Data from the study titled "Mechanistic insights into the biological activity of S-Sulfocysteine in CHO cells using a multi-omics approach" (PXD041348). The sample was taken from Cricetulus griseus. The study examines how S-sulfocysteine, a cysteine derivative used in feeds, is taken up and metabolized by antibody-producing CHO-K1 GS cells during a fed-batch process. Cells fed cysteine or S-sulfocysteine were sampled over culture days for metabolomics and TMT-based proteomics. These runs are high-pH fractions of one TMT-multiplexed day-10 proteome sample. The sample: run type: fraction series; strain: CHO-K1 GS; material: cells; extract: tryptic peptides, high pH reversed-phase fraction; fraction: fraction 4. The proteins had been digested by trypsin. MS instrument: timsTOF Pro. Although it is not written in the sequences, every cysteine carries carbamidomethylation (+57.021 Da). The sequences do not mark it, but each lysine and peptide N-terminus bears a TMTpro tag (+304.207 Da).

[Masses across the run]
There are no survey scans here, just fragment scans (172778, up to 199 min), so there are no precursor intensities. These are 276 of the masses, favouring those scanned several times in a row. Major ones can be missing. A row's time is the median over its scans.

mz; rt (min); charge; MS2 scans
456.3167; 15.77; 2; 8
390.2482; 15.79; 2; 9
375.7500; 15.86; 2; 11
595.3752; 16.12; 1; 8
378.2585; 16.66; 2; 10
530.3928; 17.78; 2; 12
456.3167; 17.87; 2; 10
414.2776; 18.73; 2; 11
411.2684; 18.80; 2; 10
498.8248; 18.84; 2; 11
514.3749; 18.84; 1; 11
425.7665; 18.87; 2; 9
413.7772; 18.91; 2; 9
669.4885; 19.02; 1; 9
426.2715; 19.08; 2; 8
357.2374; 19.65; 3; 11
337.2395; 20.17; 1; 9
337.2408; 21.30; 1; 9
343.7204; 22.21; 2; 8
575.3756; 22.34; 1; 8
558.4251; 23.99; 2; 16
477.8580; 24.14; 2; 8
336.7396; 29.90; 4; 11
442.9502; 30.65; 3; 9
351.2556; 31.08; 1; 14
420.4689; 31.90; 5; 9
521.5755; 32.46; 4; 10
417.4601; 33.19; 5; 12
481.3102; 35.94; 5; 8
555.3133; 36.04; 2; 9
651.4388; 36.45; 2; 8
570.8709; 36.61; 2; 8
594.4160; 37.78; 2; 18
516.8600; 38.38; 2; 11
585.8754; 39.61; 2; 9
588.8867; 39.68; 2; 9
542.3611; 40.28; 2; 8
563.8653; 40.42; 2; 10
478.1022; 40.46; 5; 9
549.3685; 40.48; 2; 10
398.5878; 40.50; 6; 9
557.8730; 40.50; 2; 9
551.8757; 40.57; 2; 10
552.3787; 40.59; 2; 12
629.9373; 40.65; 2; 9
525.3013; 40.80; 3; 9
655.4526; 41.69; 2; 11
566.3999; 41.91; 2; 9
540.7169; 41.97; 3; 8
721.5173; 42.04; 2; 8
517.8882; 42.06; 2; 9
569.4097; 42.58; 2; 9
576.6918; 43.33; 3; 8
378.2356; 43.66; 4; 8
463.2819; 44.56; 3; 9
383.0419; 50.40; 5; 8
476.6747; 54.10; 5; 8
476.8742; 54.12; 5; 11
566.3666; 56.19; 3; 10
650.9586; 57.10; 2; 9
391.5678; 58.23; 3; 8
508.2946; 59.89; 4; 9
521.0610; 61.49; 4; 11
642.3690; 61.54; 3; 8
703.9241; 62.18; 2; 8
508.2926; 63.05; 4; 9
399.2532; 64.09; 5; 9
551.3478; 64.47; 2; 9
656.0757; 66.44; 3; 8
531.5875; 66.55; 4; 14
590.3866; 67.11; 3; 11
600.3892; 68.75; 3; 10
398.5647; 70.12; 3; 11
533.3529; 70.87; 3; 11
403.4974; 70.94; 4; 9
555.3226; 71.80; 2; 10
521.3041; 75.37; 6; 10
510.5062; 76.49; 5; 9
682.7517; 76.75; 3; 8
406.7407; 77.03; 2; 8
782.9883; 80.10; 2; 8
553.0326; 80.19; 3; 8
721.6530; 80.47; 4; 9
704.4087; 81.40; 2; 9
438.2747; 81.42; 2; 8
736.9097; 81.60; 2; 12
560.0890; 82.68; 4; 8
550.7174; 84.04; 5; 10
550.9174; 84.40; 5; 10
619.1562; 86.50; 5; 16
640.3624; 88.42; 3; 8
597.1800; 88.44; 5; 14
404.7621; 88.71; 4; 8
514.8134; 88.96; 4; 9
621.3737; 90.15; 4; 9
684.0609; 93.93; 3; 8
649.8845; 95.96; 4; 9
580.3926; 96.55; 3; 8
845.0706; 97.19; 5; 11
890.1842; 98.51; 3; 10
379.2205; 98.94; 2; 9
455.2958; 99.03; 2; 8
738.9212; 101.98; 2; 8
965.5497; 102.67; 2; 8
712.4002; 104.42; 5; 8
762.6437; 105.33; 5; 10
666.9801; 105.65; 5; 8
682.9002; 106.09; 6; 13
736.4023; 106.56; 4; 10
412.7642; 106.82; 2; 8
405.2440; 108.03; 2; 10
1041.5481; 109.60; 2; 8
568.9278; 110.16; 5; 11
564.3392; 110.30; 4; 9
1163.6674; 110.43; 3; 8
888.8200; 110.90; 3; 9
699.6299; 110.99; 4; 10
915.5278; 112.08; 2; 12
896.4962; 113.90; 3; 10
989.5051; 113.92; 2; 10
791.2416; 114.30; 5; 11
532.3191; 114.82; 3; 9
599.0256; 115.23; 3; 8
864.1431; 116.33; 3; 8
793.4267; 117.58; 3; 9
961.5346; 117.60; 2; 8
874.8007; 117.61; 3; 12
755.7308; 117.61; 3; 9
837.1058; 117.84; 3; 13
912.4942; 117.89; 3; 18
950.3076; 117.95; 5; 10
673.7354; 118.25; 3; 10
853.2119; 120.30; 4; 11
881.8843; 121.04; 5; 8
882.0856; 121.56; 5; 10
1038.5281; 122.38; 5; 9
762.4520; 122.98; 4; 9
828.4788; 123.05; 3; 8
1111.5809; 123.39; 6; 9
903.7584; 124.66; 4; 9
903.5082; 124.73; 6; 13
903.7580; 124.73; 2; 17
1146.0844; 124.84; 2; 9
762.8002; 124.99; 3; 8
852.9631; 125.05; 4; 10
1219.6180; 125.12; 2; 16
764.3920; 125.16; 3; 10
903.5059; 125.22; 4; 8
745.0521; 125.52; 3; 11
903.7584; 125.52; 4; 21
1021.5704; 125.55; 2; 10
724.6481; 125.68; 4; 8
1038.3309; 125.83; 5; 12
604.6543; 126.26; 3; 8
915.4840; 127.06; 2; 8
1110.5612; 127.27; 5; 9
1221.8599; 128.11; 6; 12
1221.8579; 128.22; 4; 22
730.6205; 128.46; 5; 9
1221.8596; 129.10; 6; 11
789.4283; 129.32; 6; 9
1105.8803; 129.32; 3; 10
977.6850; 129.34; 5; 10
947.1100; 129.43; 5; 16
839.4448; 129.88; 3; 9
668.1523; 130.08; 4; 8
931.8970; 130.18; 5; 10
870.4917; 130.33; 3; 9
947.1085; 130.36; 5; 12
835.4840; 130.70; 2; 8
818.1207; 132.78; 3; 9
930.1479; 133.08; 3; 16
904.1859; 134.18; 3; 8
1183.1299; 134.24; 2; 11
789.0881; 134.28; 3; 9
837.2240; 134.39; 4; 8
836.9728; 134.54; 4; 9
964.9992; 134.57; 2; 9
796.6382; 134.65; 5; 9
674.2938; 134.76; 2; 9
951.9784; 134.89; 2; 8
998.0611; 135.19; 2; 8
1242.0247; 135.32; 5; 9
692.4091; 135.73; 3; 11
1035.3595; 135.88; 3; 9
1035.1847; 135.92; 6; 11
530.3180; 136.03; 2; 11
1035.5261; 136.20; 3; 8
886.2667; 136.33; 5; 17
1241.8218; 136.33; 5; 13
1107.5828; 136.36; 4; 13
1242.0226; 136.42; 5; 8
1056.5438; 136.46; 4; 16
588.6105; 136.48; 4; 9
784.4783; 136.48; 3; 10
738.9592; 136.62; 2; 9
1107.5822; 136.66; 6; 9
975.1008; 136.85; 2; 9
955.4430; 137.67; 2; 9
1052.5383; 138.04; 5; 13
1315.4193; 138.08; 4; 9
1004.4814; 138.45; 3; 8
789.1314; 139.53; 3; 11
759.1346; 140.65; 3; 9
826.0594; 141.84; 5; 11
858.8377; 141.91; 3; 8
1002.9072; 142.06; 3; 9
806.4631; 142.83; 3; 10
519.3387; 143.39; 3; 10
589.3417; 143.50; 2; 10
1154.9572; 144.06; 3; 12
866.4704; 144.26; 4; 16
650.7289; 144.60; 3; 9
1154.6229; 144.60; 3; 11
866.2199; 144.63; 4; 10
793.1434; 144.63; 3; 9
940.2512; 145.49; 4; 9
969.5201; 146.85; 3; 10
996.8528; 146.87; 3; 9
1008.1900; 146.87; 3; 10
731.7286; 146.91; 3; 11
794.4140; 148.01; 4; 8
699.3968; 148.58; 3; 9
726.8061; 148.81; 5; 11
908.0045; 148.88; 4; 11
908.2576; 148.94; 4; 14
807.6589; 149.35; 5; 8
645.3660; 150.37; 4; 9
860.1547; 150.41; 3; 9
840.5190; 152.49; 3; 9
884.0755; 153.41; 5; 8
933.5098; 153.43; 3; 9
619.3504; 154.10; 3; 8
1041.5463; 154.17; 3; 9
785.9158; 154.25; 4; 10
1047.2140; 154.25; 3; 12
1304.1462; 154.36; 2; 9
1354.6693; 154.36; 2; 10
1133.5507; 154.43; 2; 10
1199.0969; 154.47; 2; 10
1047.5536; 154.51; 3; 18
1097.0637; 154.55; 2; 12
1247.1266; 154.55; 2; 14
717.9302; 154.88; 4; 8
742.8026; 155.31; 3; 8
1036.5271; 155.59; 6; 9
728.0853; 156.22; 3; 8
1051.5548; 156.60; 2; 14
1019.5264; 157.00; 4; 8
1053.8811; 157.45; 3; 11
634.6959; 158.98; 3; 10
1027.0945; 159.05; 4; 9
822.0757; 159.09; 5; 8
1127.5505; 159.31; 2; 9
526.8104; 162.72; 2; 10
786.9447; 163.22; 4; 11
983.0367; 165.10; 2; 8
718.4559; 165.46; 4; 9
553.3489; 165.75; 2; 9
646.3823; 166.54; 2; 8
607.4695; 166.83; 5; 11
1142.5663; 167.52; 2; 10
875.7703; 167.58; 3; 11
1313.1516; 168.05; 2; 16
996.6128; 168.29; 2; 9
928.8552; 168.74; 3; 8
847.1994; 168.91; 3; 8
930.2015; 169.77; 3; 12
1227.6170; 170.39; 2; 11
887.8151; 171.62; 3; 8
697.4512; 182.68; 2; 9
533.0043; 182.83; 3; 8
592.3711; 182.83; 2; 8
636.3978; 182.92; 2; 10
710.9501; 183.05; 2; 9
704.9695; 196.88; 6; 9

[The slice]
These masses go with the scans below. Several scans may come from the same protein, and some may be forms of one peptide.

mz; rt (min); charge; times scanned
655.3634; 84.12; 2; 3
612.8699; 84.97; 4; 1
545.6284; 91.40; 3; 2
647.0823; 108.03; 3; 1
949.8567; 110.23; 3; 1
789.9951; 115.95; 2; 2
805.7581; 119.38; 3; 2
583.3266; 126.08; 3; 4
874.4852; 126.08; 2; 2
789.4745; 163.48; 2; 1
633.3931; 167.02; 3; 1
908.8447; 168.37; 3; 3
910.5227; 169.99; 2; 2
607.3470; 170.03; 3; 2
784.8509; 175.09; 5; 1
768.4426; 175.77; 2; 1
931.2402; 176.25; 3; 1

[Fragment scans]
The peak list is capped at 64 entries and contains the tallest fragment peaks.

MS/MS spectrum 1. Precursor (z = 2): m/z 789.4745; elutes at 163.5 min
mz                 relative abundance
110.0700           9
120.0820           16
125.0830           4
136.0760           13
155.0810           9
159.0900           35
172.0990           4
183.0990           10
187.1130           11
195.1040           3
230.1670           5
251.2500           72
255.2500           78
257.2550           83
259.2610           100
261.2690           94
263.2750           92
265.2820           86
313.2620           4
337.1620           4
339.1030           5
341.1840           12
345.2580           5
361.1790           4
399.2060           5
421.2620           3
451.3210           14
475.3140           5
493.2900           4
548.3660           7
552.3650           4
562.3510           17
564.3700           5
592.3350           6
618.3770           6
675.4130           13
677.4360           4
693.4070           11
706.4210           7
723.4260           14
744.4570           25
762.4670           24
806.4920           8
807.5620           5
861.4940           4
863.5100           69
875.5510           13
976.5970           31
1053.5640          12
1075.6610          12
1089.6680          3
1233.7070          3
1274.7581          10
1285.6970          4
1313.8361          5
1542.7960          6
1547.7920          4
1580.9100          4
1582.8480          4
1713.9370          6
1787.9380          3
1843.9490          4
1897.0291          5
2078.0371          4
Peptide candidates: {"STVTIGLVQALTA": "65%"}
Ion assignments: 493.2900 is b2, 564.3700 is a3, 693.4070 is b4, 806.4920 is b5, 863.5100 is b6, 976.5970 is b7, 1075.6610 is b8, 1274.7581 is b10

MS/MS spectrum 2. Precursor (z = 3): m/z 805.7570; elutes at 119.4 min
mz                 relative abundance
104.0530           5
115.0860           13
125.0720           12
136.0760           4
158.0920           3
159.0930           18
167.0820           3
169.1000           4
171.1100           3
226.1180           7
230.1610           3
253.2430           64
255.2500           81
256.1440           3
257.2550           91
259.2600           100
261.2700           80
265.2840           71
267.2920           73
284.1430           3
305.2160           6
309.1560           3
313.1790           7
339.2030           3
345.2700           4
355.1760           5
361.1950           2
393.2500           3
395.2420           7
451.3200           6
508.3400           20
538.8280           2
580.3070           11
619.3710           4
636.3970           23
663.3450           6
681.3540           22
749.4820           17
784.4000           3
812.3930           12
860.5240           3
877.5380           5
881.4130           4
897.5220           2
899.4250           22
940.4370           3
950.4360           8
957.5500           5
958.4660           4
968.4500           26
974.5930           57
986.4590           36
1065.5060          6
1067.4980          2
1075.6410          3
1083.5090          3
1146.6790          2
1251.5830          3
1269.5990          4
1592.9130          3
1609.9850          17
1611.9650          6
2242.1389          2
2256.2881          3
Peptide candidates: {"GSMTMSSPWATPQLQGK": "99%"}
Ion assignments: 104.0530 is Imm-M, 159.0930 is Imm-W, 305.2160 is whole tag, 339.2030 is int PQL, 355.1760 is int PWA, 451.3200 is y1, 508.3400 is y2, 580.3070 is b3, 619.3710 is y3-NH3, 636.3970 is y3, 663.3450 is b4-H2O, 681.3540 is b4, 749.4820 is y4, 784.4000 is a5, 812.3930 is b5, 877.5380 is y5, 881.4130 is b6-H2O, 899.4250 is b6, 958.4660 is a7, 968.4500 is b7-H2O, 974.5930 is y6, 986.4590 is b7, 1065.5060 is b8-H2O, 1075.6410 is y7, 1083.5090 is b8, 1146.6790 is y8, 1251.5830 is b9-H2O, 1269.5990 is b9

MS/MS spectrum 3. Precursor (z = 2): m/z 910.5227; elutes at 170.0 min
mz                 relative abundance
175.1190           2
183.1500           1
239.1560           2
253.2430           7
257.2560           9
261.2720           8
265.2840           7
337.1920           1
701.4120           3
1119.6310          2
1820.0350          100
Peptide candidates: {"GPLEPALQFLFQR": "60%"}
Ion assignments: 175.1190 is y1, 701.4120 is b4, 1119.6310 is y9, 1820.0350 is parent

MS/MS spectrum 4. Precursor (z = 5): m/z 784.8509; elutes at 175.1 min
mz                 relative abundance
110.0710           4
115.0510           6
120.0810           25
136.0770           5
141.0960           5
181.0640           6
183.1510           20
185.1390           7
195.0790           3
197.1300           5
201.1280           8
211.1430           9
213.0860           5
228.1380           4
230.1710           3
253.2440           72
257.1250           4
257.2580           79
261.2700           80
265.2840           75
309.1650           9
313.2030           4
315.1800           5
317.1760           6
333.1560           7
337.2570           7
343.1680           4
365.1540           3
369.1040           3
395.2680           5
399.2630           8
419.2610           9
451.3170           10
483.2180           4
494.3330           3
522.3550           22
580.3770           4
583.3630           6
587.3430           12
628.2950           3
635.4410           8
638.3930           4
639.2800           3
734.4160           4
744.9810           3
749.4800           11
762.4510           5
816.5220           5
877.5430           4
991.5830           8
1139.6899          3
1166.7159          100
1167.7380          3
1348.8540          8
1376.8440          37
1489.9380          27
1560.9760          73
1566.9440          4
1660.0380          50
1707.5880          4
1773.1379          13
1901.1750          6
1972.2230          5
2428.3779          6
Peptide candidates: {"NPAFKPILAVIQAGGDNLMQEINQNLAK": "99%"}
Ion assignments: 115.0510 is int GG, 120.0810 is Imm-F, 211.1430 is int PI, 257.1250 is int QAG, 419.2610 is b1, 451.3170 is y1, 494.3330 is int PILAV, 522.3550 is y2, 580.3770 is int FK, 587.3430 is b3, 635.4410 is y3, 734.4160 is b4, 749.4800 is y4, 877.5430 is y5, 991.5830 is y6, 1166.7159 is b5, 1348.8540 is a7, 1376.8440 is b7, 1489.9380 is b8, 1560.9760 is b9, 1660.0380 is b10, 1773.1379 is b11, 1901.1750 is b12, 1972.2230 is b13, 2428.3779 is b18

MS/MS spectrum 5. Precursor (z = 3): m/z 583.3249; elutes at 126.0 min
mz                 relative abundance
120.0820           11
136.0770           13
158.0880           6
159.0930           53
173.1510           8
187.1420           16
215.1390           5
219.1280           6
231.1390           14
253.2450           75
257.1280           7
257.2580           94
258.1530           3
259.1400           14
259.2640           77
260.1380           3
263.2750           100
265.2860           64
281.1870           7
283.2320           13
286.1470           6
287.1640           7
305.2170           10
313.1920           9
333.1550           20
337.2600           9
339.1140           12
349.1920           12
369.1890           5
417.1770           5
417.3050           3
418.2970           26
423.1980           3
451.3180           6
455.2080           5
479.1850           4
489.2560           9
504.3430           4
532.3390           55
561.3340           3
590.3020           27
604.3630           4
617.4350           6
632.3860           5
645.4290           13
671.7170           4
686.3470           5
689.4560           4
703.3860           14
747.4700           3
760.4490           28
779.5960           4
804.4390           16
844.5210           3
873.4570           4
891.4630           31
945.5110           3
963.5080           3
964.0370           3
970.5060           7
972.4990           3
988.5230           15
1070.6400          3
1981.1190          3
Peptide candidates: {"LNIDPSTITWQR": "99%"}
Ion assignments: 159.0930 is Imm-W, 286.1470 is y2-NH3, 418.2970 is b1, 489.2560 is y3, 504.3430 is a2, 532.3390 is b2, 590.3020 is y4, 617.4350 is a3, 645.4290 is b3, 686.3470 is int PSTITW, 703.3860 is y5, 760.4490 is b4, 804.4390 is y6, 873.4570 is y7-H2O, 891.4630 is y7, 970.5060 is y8-H2O, 988.5230 is y8

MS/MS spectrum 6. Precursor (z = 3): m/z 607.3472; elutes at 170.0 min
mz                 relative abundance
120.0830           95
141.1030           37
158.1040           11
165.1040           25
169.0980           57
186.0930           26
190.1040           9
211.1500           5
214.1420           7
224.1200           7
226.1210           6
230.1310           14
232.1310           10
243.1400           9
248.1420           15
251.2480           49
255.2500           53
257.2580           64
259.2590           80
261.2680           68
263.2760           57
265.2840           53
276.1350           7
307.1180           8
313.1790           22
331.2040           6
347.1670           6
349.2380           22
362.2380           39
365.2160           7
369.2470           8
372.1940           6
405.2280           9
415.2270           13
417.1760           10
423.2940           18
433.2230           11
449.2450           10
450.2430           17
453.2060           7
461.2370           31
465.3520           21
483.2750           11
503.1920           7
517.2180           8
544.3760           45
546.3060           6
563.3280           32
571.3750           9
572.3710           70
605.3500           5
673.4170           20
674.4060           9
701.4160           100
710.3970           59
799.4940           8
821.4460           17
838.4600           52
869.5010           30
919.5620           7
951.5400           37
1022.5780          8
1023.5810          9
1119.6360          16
Peptide candidates: {"GPLEPALQFLFQR": "99%"}
Ion assignments: 120.0830 is Imm-F, 362.2380 is b1, 433.2230 is y3-NH3, 450.2430 is y3, 544.3760 is a3, 546.3060 is y4-NH3, 563.3280 is y4, 572.3710 is b3, 673.4170 is a4, 701.4160 is b4, 710.3970 is y5, 838.4600 is y6, 869.5010 is b6, 951.5400 is y7, 1022.5780 is y8, 1023.5810 is y8 M+1, 1119.6360 is y9

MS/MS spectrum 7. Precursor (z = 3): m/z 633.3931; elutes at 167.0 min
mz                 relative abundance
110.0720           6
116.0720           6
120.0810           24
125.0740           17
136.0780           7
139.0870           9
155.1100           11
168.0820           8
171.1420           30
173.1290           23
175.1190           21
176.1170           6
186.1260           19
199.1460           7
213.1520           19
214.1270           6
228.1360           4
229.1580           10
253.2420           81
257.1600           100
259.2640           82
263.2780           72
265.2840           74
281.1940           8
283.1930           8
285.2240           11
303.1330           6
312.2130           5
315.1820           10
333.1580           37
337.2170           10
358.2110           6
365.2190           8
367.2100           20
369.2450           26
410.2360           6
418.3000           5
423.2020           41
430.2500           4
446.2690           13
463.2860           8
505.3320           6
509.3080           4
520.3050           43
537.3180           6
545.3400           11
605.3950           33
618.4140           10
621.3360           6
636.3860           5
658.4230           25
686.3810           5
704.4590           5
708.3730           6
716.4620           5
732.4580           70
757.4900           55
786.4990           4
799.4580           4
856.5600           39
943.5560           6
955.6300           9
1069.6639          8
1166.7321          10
Peptide candidates: {"ASGLVPNVVVLVATVR": "99%"}
Ion assignments: 175.1190 is y1, 257.1600 is y2-NH3, 358.2110 is y3-NH3, 446.2690 is y4, 463.2860 is b2, 509.3080 is int PNVVV, 520.3050 is b3, 545.3400 is y5, 658.4230 is y6, 704.4590 is a5, 732.4580 is b5, 757.4900 is y7, 856.5600 is y8, 943.5560 is b7, 955.6300 is y9, 1069.6639 is y10, 1166.7321 is y11

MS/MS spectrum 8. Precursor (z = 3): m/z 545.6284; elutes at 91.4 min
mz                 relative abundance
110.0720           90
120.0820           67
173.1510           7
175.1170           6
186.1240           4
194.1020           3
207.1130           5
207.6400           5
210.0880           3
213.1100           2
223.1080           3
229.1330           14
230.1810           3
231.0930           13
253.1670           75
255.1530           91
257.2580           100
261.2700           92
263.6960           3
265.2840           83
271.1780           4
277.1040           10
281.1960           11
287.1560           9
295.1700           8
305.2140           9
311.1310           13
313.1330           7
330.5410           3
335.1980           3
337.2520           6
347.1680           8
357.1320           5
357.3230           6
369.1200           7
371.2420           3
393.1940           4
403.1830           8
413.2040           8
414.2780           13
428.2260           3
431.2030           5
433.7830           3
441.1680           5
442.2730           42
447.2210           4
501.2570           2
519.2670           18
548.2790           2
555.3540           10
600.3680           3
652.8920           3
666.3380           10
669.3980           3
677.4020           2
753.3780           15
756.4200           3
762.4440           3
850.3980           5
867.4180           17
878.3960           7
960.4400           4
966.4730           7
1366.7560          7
Peptide candidates: {"HLNVNSFACLR": "99%"}
Ion assignments: 110.0720 is Imm-H, 120.0820 is Imm-F, 175.1170 is y1, 271.1780 is y2-NH3, 305.2140 is whole tag, 335.1980 is b3²⁺, 414.2780 is a1, 431.2030 is y3-NH3, 442.2730 is b1, 501.2570 is y4-H2O, 519.2670 is y4, 555.3540 is b2, 666.3380 is y5, 669.3980 is b3, 753.3780 is y6, 850.3980 is y7-NH3, 867.4180 is y7, 966.4730 is y8

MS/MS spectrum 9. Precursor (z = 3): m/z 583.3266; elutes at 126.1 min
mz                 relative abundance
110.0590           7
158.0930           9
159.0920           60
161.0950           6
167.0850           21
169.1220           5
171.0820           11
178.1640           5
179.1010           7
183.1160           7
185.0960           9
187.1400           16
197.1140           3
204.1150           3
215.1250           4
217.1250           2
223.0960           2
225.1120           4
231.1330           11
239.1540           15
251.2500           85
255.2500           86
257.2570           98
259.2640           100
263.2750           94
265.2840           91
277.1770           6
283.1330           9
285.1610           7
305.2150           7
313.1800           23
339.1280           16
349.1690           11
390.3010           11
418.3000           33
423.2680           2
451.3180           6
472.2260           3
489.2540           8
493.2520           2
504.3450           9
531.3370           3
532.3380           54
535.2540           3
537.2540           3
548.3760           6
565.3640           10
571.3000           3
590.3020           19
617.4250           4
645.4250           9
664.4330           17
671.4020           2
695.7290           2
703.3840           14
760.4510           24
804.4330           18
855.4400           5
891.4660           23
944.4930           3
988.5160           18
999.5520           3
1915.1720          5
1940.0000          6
Same precursor as scan 5 and at about the same time. Shared peaks include scan 5's b3, b4, y3, y4, y5, y6, y7 and y8.
Peptide candidates: {"LNIDPSTITWQR": "99%"}
Ion assignments: 158.0930 is y1-NH3, 159.0920 is Imm-W, 305.2150 is whole tag, 390.3010 is a1, 418.3000 is b1, 472.2260 is y3-NH3, 489.2540 is y3, 504.3450 is a2, 532.3380 is b2, 590.3020 is y4, 617.4250 is a3, 645.4250 is b3, 703.3840 is y5, 760.4510 is b4, 804.4330 is y6, 891.4660 is y7, 988.5160 is y8

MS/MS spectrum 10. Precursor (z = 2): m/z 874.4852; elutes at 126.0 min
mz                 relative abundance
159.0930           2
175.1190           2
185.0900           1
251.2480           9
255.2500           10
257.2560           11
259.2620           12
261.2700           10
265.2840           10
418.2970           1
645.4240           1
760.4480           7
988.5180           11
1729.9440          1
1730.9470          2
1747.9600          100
Same neutral mass as scan 9, in a different charge state and at about the same time. Recurring here: scan 9's b1, b3, b4 and y8.
Peptide candidates: {"LNIDPSTITWQR": "90%"}
Ion assignments: 159.0930 is Imm-W, 175.1190 is y1, 418.2970 is b1, 645.4240 is b3, 760.4480 is b4, 988.5180 is y8, 1747.9600 is parent

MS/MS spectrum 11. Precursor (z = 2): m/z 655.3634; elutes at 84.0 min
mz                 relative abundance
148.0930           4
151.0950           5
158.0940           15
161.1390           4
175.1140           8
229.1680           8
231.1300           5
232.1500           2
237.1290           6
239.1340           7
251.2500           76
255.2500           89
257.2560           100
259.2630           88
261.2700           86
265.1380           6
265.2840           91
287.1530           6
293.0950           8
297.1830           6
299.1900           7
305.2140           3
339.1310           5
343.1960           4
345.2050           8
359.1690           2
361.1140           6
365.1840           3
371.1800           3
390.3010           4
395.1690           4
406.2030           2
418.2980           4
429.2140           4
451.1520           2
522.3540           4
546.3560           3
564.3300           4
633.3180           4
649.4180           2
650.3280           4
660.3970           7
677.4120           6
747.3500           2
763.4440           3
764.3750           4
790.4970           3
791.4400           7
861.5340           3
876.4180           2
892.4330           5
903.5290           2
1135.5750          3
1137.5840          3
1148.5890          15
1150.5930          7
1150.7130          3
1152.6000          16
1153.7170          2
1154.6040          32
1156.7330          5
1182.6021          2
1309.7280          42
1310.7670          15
Peptide candidates: {"IQNMISSGR": "90%"}
Ion assignments: 158.0940 is y1-NH3, 305.2140 is whole tag, 390.3010 is a1, 406.2030 is y4, 418.2980 is b1, 546.3560 is b2, 650.3280 is y6, 660.3970 is b3, 747.3500 is y7-NH3, 763.4440 is a4, 764.3750 is y7, 791.4400 is b4, 892.4330 is y8, 1309.7280 is parent

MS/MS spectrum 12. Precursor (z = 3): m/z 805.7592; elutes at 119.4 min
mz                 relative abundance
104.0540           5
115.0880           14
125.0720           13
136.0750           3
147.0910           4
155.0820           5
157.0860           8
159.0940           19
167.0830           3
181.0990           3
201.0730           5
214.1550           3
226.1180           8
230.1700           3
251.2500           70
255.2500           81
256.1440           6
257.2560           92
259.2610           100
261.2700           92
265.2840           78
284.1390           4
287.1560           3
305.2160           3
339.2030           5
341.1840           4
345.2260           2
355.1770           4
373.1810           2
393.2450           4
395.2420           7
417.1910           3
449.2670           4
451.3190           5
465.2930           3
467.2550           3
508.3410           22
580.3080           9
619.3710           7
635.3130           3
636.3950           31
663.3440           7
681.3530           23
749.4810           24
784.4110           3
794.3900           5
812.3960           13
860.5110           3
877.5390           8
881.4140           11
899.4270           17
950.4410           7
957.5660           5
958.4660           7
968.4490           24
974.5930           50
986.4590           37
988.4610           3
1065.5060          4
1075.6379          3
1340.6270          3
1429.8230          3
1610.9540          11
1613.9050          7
The same precursor as scan 2 and at about the same time. The peaks in common include scan 2's b7, y1, y2, y3, y4, y5, y6 and y7.
Peptide candidates: {"GSMTMSSPWATPQLQGK": "99%"}
Ion assignments: 104.0540 is Imm-M, 159.0940 is Imm-W, 305.2160 is whole tag, 339.2030 is int PQL, 355.1770 is int PWA, 449.2670 is b2, 451.3190 is y1, 508.3410 is y2, 580.3080 is b3, 619.3710 is y3-NH3, 636.3950 is y3, 663.3440 is b4-H2O, 681.3530 is b4, 749.4810 is y4, 794.3900 is b5-H2O, 812.3960 is b5, 860.5110 is y5-NH3, 877.5390 is y5, 881.4140 is b6-H2O, 899.4270 is b6, 957.5660 is y6-NH3, 958.4660 is a7, 968.4490 is b7-H2O, 974.5930 is y6, 986.4590 is b7, 1065.5060 is b8-H2O, 1075.6379 is y7, 1340.6270 is b10

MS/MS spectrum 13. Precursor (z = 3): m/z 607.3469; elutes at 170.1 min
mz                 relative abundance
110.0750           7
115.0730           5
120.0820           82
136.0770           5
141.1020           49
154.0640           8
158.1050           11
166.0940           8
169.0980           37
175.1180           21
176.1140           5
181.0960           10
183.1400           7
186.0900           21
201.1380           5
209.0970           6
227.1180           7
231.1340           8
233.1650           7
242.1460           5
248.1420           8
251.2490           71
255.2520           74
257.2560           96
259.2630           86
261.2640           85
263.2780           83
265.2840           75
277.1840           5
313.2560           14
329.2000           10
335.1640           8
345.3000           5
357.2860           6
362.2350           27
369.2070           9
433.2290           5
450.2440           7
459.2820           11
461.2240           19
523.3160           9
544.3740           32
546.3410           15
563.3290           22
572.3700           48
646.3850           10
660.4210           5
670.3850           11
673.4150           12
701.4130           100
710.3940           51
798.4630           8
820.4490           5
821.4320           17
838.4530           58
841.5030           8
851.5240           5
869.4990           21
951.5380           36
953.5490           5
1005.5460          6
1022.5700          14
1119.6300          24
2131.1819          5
Same precursor as scan 6 and at about the same time. The peaks in common include that scan's b6, y3, y4, y5, y6, y7, y8 and y9.
Peptide candidates: {"GPLEPALQFLFQR": "99%"}
Ion assignments: 120.0820 is Imm-F, 175.1180 is y1, 362.2350 is b1, 450.2440 is y3, 459.2820 is b2, 544.3740 is a3, 563.3290 is y4, 572.3700 is b3, 670.3850 is int PALQFL, 673.4150 is a4, 701.4130 is b4, 710.3940 is y5, 798.4630 is b5, 821.4320 is y6-NH3, 838.4530 is y6, 841.5030 is a6, 869.4990 is b6, 951.5380 is y7, 1005.5460 is y8-NH3, 1022.5700 is y8, 1119.6300 is y9

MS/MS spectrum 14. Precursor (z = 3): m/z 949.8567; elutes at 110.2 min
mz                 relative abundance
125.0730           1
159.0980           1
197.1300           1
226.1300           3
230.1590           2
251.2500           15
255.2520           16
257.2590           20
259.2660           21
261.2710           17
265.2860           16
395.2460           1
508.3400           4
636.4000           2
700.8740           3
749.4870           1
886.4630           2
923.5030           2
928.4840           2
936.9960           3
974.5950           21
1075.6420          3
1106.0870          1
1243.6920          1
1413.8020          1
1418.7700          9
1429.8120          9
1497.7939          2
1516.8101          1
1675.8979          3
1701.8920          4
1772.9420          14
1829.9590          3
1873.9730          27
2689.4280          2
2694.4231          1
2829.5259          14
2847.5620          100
Compared with scan 12, this peptide measures about 432.29 Da heavier. The peaks in common include scan 12's y2, y3, y4, y6 and y7. Moved by the same mass: scan 12's b7 to 1418.7700 (b8 here), b10 to 1772.9420 (b11 here).
Peptide candidates: {"KGSMTMSSPWATPQLQGK": "90%"}
Ion assignments: 508.3400 is y2, 636.4000 is y3, 700.8740 is b8-H2O²⁺, 749.4870 is y4, 928.4840 is b12-H2O²⁺, 974.5950 is y6, 1075.6420 is y7, 1418.7700 is b8, 1429.8120 is y10, 1497.7939 is b9-H2O, 1701.8920 is b10, 1772.9420 is b11, 1873.9730 is b12, 2847.5620 is parent

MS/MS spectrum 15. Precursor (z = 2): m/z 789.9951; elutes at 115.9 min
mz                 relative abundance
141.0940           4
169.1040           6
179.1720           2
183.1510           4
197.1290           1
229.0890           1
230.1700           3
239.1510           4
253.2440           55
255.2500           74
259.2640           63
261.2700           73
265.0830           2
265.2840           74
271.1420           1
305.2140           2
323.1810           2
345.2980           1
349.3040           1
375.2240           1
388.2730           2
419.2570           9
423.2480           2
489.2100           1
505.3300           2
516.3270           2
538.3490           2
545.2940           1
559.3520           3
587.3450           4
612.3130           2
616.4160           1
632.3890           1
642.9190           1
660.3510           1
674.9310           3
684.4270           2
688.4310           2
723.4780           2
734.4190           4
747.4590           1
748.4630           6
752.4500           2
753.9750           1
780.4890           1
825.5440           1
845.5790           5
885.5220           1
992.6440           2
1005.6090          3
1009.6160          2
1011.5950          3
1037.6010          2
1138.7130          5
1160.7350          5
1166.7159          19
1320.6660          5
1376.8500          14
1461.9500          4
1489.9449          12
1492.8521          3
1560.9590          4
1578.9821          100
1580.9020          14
Compared with scan 4, this peptide measures about 2341.24 Da lighter. The peaks in common include scan 4's b1, b3, b4, b5, b7 and b8.
Peptide candidates: {"NPAFKPILA": "90%"}
Ion assignments: 305.2140 is whole tag, 419.2570 is b1, 559.3520 is a3, 587.3450 is b3, 632.3890 is b6²⁺, 734.4190 is b4, 845.5790 is y5, 992.6440 is y6, 1160.7350 is y8, 1166.7159 is b5, 1376.8500 is b7, 1461.9500 is a8, 1489.9449 is b8, 1578.9821 is parent

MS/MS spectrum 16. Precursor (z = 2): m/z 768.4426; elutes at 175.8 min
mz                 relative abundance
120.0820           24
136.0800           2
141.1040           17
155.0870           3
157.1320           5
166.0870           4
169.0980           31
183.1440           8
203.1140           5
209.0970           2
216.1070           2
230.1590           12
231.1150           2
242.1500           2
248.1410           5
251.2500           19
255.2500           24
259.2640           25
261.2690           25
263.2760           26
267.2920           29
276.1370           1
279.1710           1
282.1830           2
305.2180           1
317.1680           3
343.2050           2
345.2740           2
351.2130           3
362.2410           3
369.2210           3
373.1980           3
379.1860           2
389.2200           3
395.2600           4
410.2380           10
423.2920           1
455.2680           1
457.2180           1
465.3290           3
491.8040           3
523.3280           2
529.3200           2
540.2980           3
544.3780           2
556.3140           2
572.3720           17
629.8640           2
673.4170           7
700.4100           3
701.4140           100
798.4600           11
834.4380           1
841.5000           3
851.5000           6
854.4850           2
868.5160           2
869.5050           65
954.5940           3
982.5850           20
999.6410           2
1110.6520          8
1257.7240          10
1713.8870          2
Relative to scan 13, this peptide measures about 284.15 Da lighter. Recurring here: scan 13's b1, b3, b4, b5 and b6.
Peptide candidates: {"GPLEPALQFLF": "99%"}
Ion assignments: 120.0820 is Imm-F, 141.1040 is int PA-CO, 166.0870 is y1, 169.0980 is int PA, 242.1500 is int LQ, 248.1410 is int QF-CO, 276.1370 is int QF, 279.1710 is y2, 282.1830 is int PAL, 362.2410 is b1, 389.2200 is int LQF, 410.2380 is int PALQ, 544.3780 is a3, 572.3720 is b3, 673.4170 is a4, 701.4140 is b4, 798.4600 is b5, 851.5000 is b6-H2O, 869.5050 is b6, 954.5940 is a7, 982.5850 is b7, 1110.6520 is b8, 1257.7240 is b9

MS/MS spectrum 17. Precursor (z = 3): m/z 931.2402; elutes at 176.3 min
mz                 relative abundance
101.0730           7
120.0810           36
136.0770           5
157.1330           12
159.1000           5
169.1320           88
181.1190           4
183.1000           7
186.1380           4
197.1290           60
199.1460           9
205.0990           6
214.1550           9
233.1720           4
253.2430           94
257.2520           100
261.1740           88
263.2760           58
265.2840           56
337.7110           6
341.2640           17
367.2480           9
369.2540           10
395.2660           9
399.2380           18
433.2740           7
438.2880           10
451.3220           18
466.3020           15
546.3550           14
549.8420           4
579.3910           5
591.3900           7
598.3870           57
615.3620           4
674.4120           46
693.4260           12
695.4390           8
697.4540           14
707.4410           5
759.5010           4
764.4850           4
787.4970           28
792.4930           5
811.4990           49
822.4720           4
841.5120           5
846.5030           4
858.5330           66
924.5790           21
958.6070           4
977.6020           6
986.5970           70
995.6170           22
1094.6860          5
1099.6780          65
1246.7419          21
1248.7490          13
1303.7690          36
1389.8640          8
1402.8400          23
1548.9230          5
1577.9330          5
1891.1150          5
Peptide candidates: {"QIQIAQLFGVPVVVALNVFK": "99%"}
Ion assignments: 120.0810 is Imm-F, 169.1320 is int VP-CO, 197.1290 is int VP, 395.2660 is int VPVV, 433.2740 is b1, 451.3220 is y1, 466.3020 is int PVVVA, 546.3550 is b2, 598.3870 is y2, 674.4120 is b3, 695.4390 is y10²⁺, 697.4540 is y3, 759.5010 is a4, 787.4970 is b4, 811.4990 is y4, 841.5120 is b5-NH3, 858.5330 is b5, 924.5790 is y5, 986.5970 is b6, 995.6170 is y6, 1094.6860 is y7, 1099.6780 is b7, 1246.7419 is b8, 1303.7690 is b9, 1389.8640 is y10, 1402.8400 is b10

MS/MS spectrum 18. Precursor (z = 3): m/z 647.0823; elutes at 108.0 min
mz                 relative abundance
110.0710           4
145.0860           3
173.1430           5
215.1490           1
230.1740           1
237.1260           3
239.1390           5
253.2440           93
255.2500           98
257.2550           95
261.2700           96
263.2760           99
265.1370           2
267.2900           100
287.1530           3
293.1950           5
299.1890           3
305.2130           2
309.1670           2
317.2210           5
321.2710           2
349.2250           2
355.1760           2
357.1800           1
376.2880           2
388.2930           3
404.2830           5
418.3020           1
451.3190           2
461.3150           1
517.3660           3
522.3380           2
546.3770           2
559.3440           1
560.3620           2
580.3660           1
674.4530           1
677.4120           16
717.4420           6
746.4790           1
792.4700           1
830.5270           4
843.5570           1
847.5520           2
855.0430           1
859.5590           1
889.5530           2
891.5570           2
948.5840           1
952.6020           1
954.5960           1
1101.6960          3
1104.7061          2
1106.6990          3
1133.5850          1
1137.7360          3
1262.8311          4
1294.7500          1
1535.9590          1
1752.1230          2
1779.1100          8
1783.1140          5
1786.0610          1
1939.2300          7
Peptide candidates: {"VLEALKPEK": "90%"}
Ion assignments: 305.2130 is whole tag, 376.2880 is a1, 404.2830 is b1, 451.3190 is y1, 517.3660 is b2, 580.3660 is y2, 677.4120 is y3, 717.4420 is b4, 830.5270 is b5, 1262.8311 is b6, 1535.9590 is y8, 1939.2300 is parent

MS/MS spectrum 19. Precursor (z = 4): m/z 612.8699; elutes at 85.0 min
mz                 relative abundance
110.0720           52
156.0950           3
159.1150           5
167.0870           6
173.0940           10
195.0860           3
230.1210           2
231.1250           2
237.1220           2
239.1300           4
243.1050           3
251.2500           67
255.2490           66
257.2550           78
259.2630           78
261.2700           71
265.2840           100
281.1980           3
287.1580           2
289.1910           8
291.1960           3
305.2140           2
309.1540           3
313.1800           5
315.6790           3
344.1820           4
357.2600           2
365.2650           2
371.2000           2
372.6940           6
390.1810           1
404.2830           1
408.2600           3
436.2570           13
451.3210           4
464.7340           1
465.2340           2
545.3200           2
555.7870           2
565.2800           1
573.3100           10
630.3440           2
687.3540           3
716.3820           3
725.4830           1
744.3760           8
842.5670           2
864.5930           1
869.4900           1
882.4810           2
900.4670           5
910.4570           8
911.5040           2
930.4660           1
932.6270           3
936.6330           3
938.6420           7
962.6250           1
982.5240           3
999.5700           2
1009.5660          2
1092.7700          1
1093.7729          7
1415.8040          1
Peptide candidates: {"MHGGGPSVTAGVPLKK": "99%"}
Ion assignments: 110.0720 is Imm-H, 287.1580 is b2²⁺, 305.2140 is whole tag, 344.1820 is b4²⁺, 365.2650 is y4³⁺, 372.6940 is b5²⁺, 408.2600 is a1, 436.2570 is b1, 451.3210 is y1, 464.7340 is b7²⁺, 545.3200 is a2, 555.7870 is b9-H2O²⁺, 573.3100 is b2, 630.3440 is b3, 687.3540 is b4, 716.3820 is a5, 744.3760 is b5, 910.4570 is b7-H2O, 999.5700 is b15²⁺, 1093.7729 is y4

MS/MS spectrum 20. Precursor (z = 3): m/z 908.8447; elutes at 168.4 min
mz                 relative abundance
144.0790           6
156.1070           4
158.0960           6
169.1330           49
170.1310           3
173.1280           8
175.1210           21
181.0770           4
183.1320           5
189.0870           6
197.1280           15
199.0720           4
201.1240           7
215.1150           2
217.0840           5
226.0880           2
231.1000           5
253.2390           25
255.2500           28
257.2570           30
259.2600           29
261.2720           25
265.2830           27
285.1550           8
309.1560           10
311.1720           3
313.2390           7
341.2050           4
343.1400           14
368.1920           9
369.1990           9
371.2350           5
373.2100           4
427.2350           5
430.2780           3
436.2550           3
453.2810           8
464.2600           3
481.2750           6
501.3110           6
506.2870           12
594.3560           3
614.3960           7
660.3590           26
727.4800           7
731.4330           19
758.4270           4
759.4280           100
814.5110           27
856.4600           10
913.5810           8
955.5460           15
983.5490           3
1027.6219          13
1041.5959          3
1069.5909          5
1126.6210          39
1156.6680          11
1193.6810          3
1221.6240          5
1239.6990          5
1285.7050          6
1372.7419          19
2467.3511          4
Peptide candidates: {"GGSPGVPVNGLISEENVSLLAAALR": "99%"}
Ion assignments: 169.1330 is int VP-CO, 173.1280 is int IS-CO, 175.1210 is y1, 197.1280 is int VP, 201.1240 is int IS, 285.1550 is int NGL, 311.1720 is int PVN, 368.1920 is int PVNG, 430.2780 is y4, 481.2750 is int PVNGL, 501.3110 is y5, 506.2870 is b3, 594.3560 is int PVNGLI, 614.3960 is y6, 660.3590 is b5, 727.4800 is y7, 731.4330 is a6, 759.4280 is b6, 814.5110 is y8, 913.5810 is y9, 955.5460 is b8, 983.5490 is y19²⁺, 1027.6219 is y10, 1041.5959 is a9, 1069.5909 is b9, 1126.6210 is b10, 1156.6680 is y11, 1239.6990 is b11, 1285.7050 is y12, 1372.7419 is y13

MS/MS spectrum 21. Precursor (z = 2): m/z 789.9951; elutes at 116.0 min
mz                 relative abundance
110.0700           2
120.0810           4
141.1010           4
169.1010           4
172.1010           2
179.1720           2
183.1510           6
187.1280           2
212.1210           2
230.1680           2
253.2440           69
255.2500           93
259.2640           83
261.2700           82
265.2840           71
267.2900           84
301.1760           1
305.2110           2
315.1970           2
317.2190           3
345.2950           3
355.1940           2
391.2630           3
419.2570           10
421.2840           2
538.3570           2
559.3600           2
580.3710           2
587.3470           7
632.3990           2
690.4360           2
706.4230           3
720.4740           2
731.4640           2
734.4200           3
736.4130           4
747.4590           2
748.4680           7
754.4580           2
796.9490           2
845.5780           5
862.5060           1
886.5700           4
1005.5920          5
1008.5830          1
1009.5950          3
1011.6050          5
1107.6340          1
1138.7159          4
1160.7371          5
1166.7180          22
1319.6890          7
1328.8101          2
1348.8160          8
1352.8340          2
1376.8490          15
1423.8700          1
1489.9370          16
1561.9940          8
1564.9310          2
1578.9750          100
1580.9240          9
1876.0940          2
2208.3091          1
Same precursor as scan 15 and at about the same time. Shared peaks include that scan's b1, b3, b4, b5, b7, b8, y5 and y8.
Peptide candidates: {"NPAFKPILA": "90%"}
Ion assignments: 120.0810 is Imm-F, 391.2630 is a1, 419.2570 is b1, 587.3470 is b3, 706.4230 is a4, 734.4200 is b4, 845.5780 is y5, 1138.7159 is a5, 1160.7371 is y8, 1166.7180 is b5, 1376.8490 is b7, 1489.9370 is b8

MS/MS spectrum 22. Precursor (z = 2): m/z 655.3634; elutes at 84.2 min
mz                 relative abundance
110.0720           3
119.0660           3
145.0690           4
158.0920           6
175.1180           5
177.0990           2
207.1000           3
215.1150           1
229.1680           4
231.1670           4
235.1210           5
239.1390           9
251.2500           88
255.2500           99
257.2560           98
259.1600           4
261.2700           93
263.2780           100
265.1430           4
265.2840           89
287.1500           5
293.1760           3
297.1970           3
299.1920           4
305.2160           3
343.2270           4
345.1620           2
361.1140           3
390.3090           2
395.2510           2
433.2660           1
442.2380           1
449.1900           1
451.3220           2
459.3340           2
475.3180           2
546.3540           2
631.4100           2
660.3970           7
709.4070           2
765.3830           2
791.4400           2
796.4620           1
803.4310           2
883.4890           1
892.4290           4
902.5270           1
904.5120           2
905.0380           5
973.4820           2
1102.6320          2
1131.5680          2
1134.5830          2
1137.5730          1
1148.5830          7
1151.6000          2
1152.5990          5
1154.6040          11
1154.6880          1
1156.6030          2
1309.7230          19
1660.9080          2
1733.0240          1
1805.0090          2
The same precursor as scan 11 and at about the same time. Recurring here: scan 11's b2, b3, b4 and y8.
Peptide candidates: {"IQNMISSGR": "90%"}
Ion assignments: 158.0920 is y1-NH3, 175.1180 is y1, 215.1150 is y2-NH3, 546.3540 is b2, 660.3970 is b3, 791.4400 is b4, 892.4290 is y8, 904.5120 is b5, 1309.7230 is parent

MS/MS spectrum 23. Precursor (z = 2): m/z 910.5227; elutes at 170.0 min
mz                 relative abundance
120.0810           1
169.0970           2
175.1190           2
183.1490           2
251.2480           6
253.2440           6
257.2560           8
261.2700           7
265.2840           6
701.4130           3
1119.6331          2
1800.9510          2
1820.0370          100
Same neutral mass as scan 13, in a different charge state and at about the same time. Shared peaks include that scan's b4, y1 and y9.
Peptide candidates: {"GPLEPALQFLFQR": "60%"}
Ion assignments: 120.0810 is Imm-F, 175.1190 is y1, 701.4130 is b4, 1119.6331 is y9, 1820.0370 is parent

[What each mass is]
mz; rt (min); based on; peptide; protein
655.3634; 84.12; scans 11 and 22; IQNMISSGR; Mthfd1l
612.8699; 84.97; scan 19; MHGGGPSVTAGVPLKK; Mthfd1l
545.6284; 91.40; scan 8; HLNVNSFACLR; Mthfd1l
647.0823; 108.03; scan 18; VLEALKPEK; Mthfd1l
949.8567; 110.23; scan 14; KGSMTMSSPWATPQLQGK; Mthfd1l
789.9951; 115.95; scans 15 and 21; NPAFKPILA; Mthfd1l
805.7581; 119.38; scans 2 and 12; GSMTMSSPWATPQLQGK; Mthfd1l
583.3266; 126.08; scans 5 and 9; LNIDPSTITWQR; Mthfd1l
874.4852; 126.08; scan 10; LNIDPSTITWQR; Mthfd1l
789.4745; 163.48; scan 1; STVTIGLVQALTA (uncertain); Mthfd1l, if the peptide is right
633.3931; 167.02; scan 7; ASGLVPNVVVLVATVR; Mthfd1l
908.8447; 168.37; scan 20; GGSPGVPVNGLISEENVSLLAAALR; Mthfd1l
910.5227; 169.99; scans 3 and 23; GPLEPALQFLFQR (uncertain); Mthfd1l, if the peptide is right
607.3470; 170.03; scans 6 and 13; GPLEPALQFLFQR; Mthfd1l
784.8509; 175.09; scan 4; NPAFKPILAVIQAGGDNLMQEINQNLAK; Mthfd1l
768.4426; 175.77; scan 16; GPLEPALQFLF; Mthfd1l
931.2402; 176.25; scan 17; QIQIAQLFGVPVVVALNVFK; Mthfd1l

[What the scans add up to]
- Scans 2, 4, 5, 6, 7, 8, 9, 10, 11, 12, 13, 14, 15, 16, 17, 18, 19, 20, 21 and 22: 14 peptides of Monofunctional C1-tetrahydrofolate synthase, mitochondrial (Mthfd1l, G3GU10). These scans cover residues 90-117, 166-174, 227-257, 299-332, 440-450, 561-572, 727-742, 746-761 and 781-800 of its 975 residues. Scans 1, 3 and 23 may belong here too.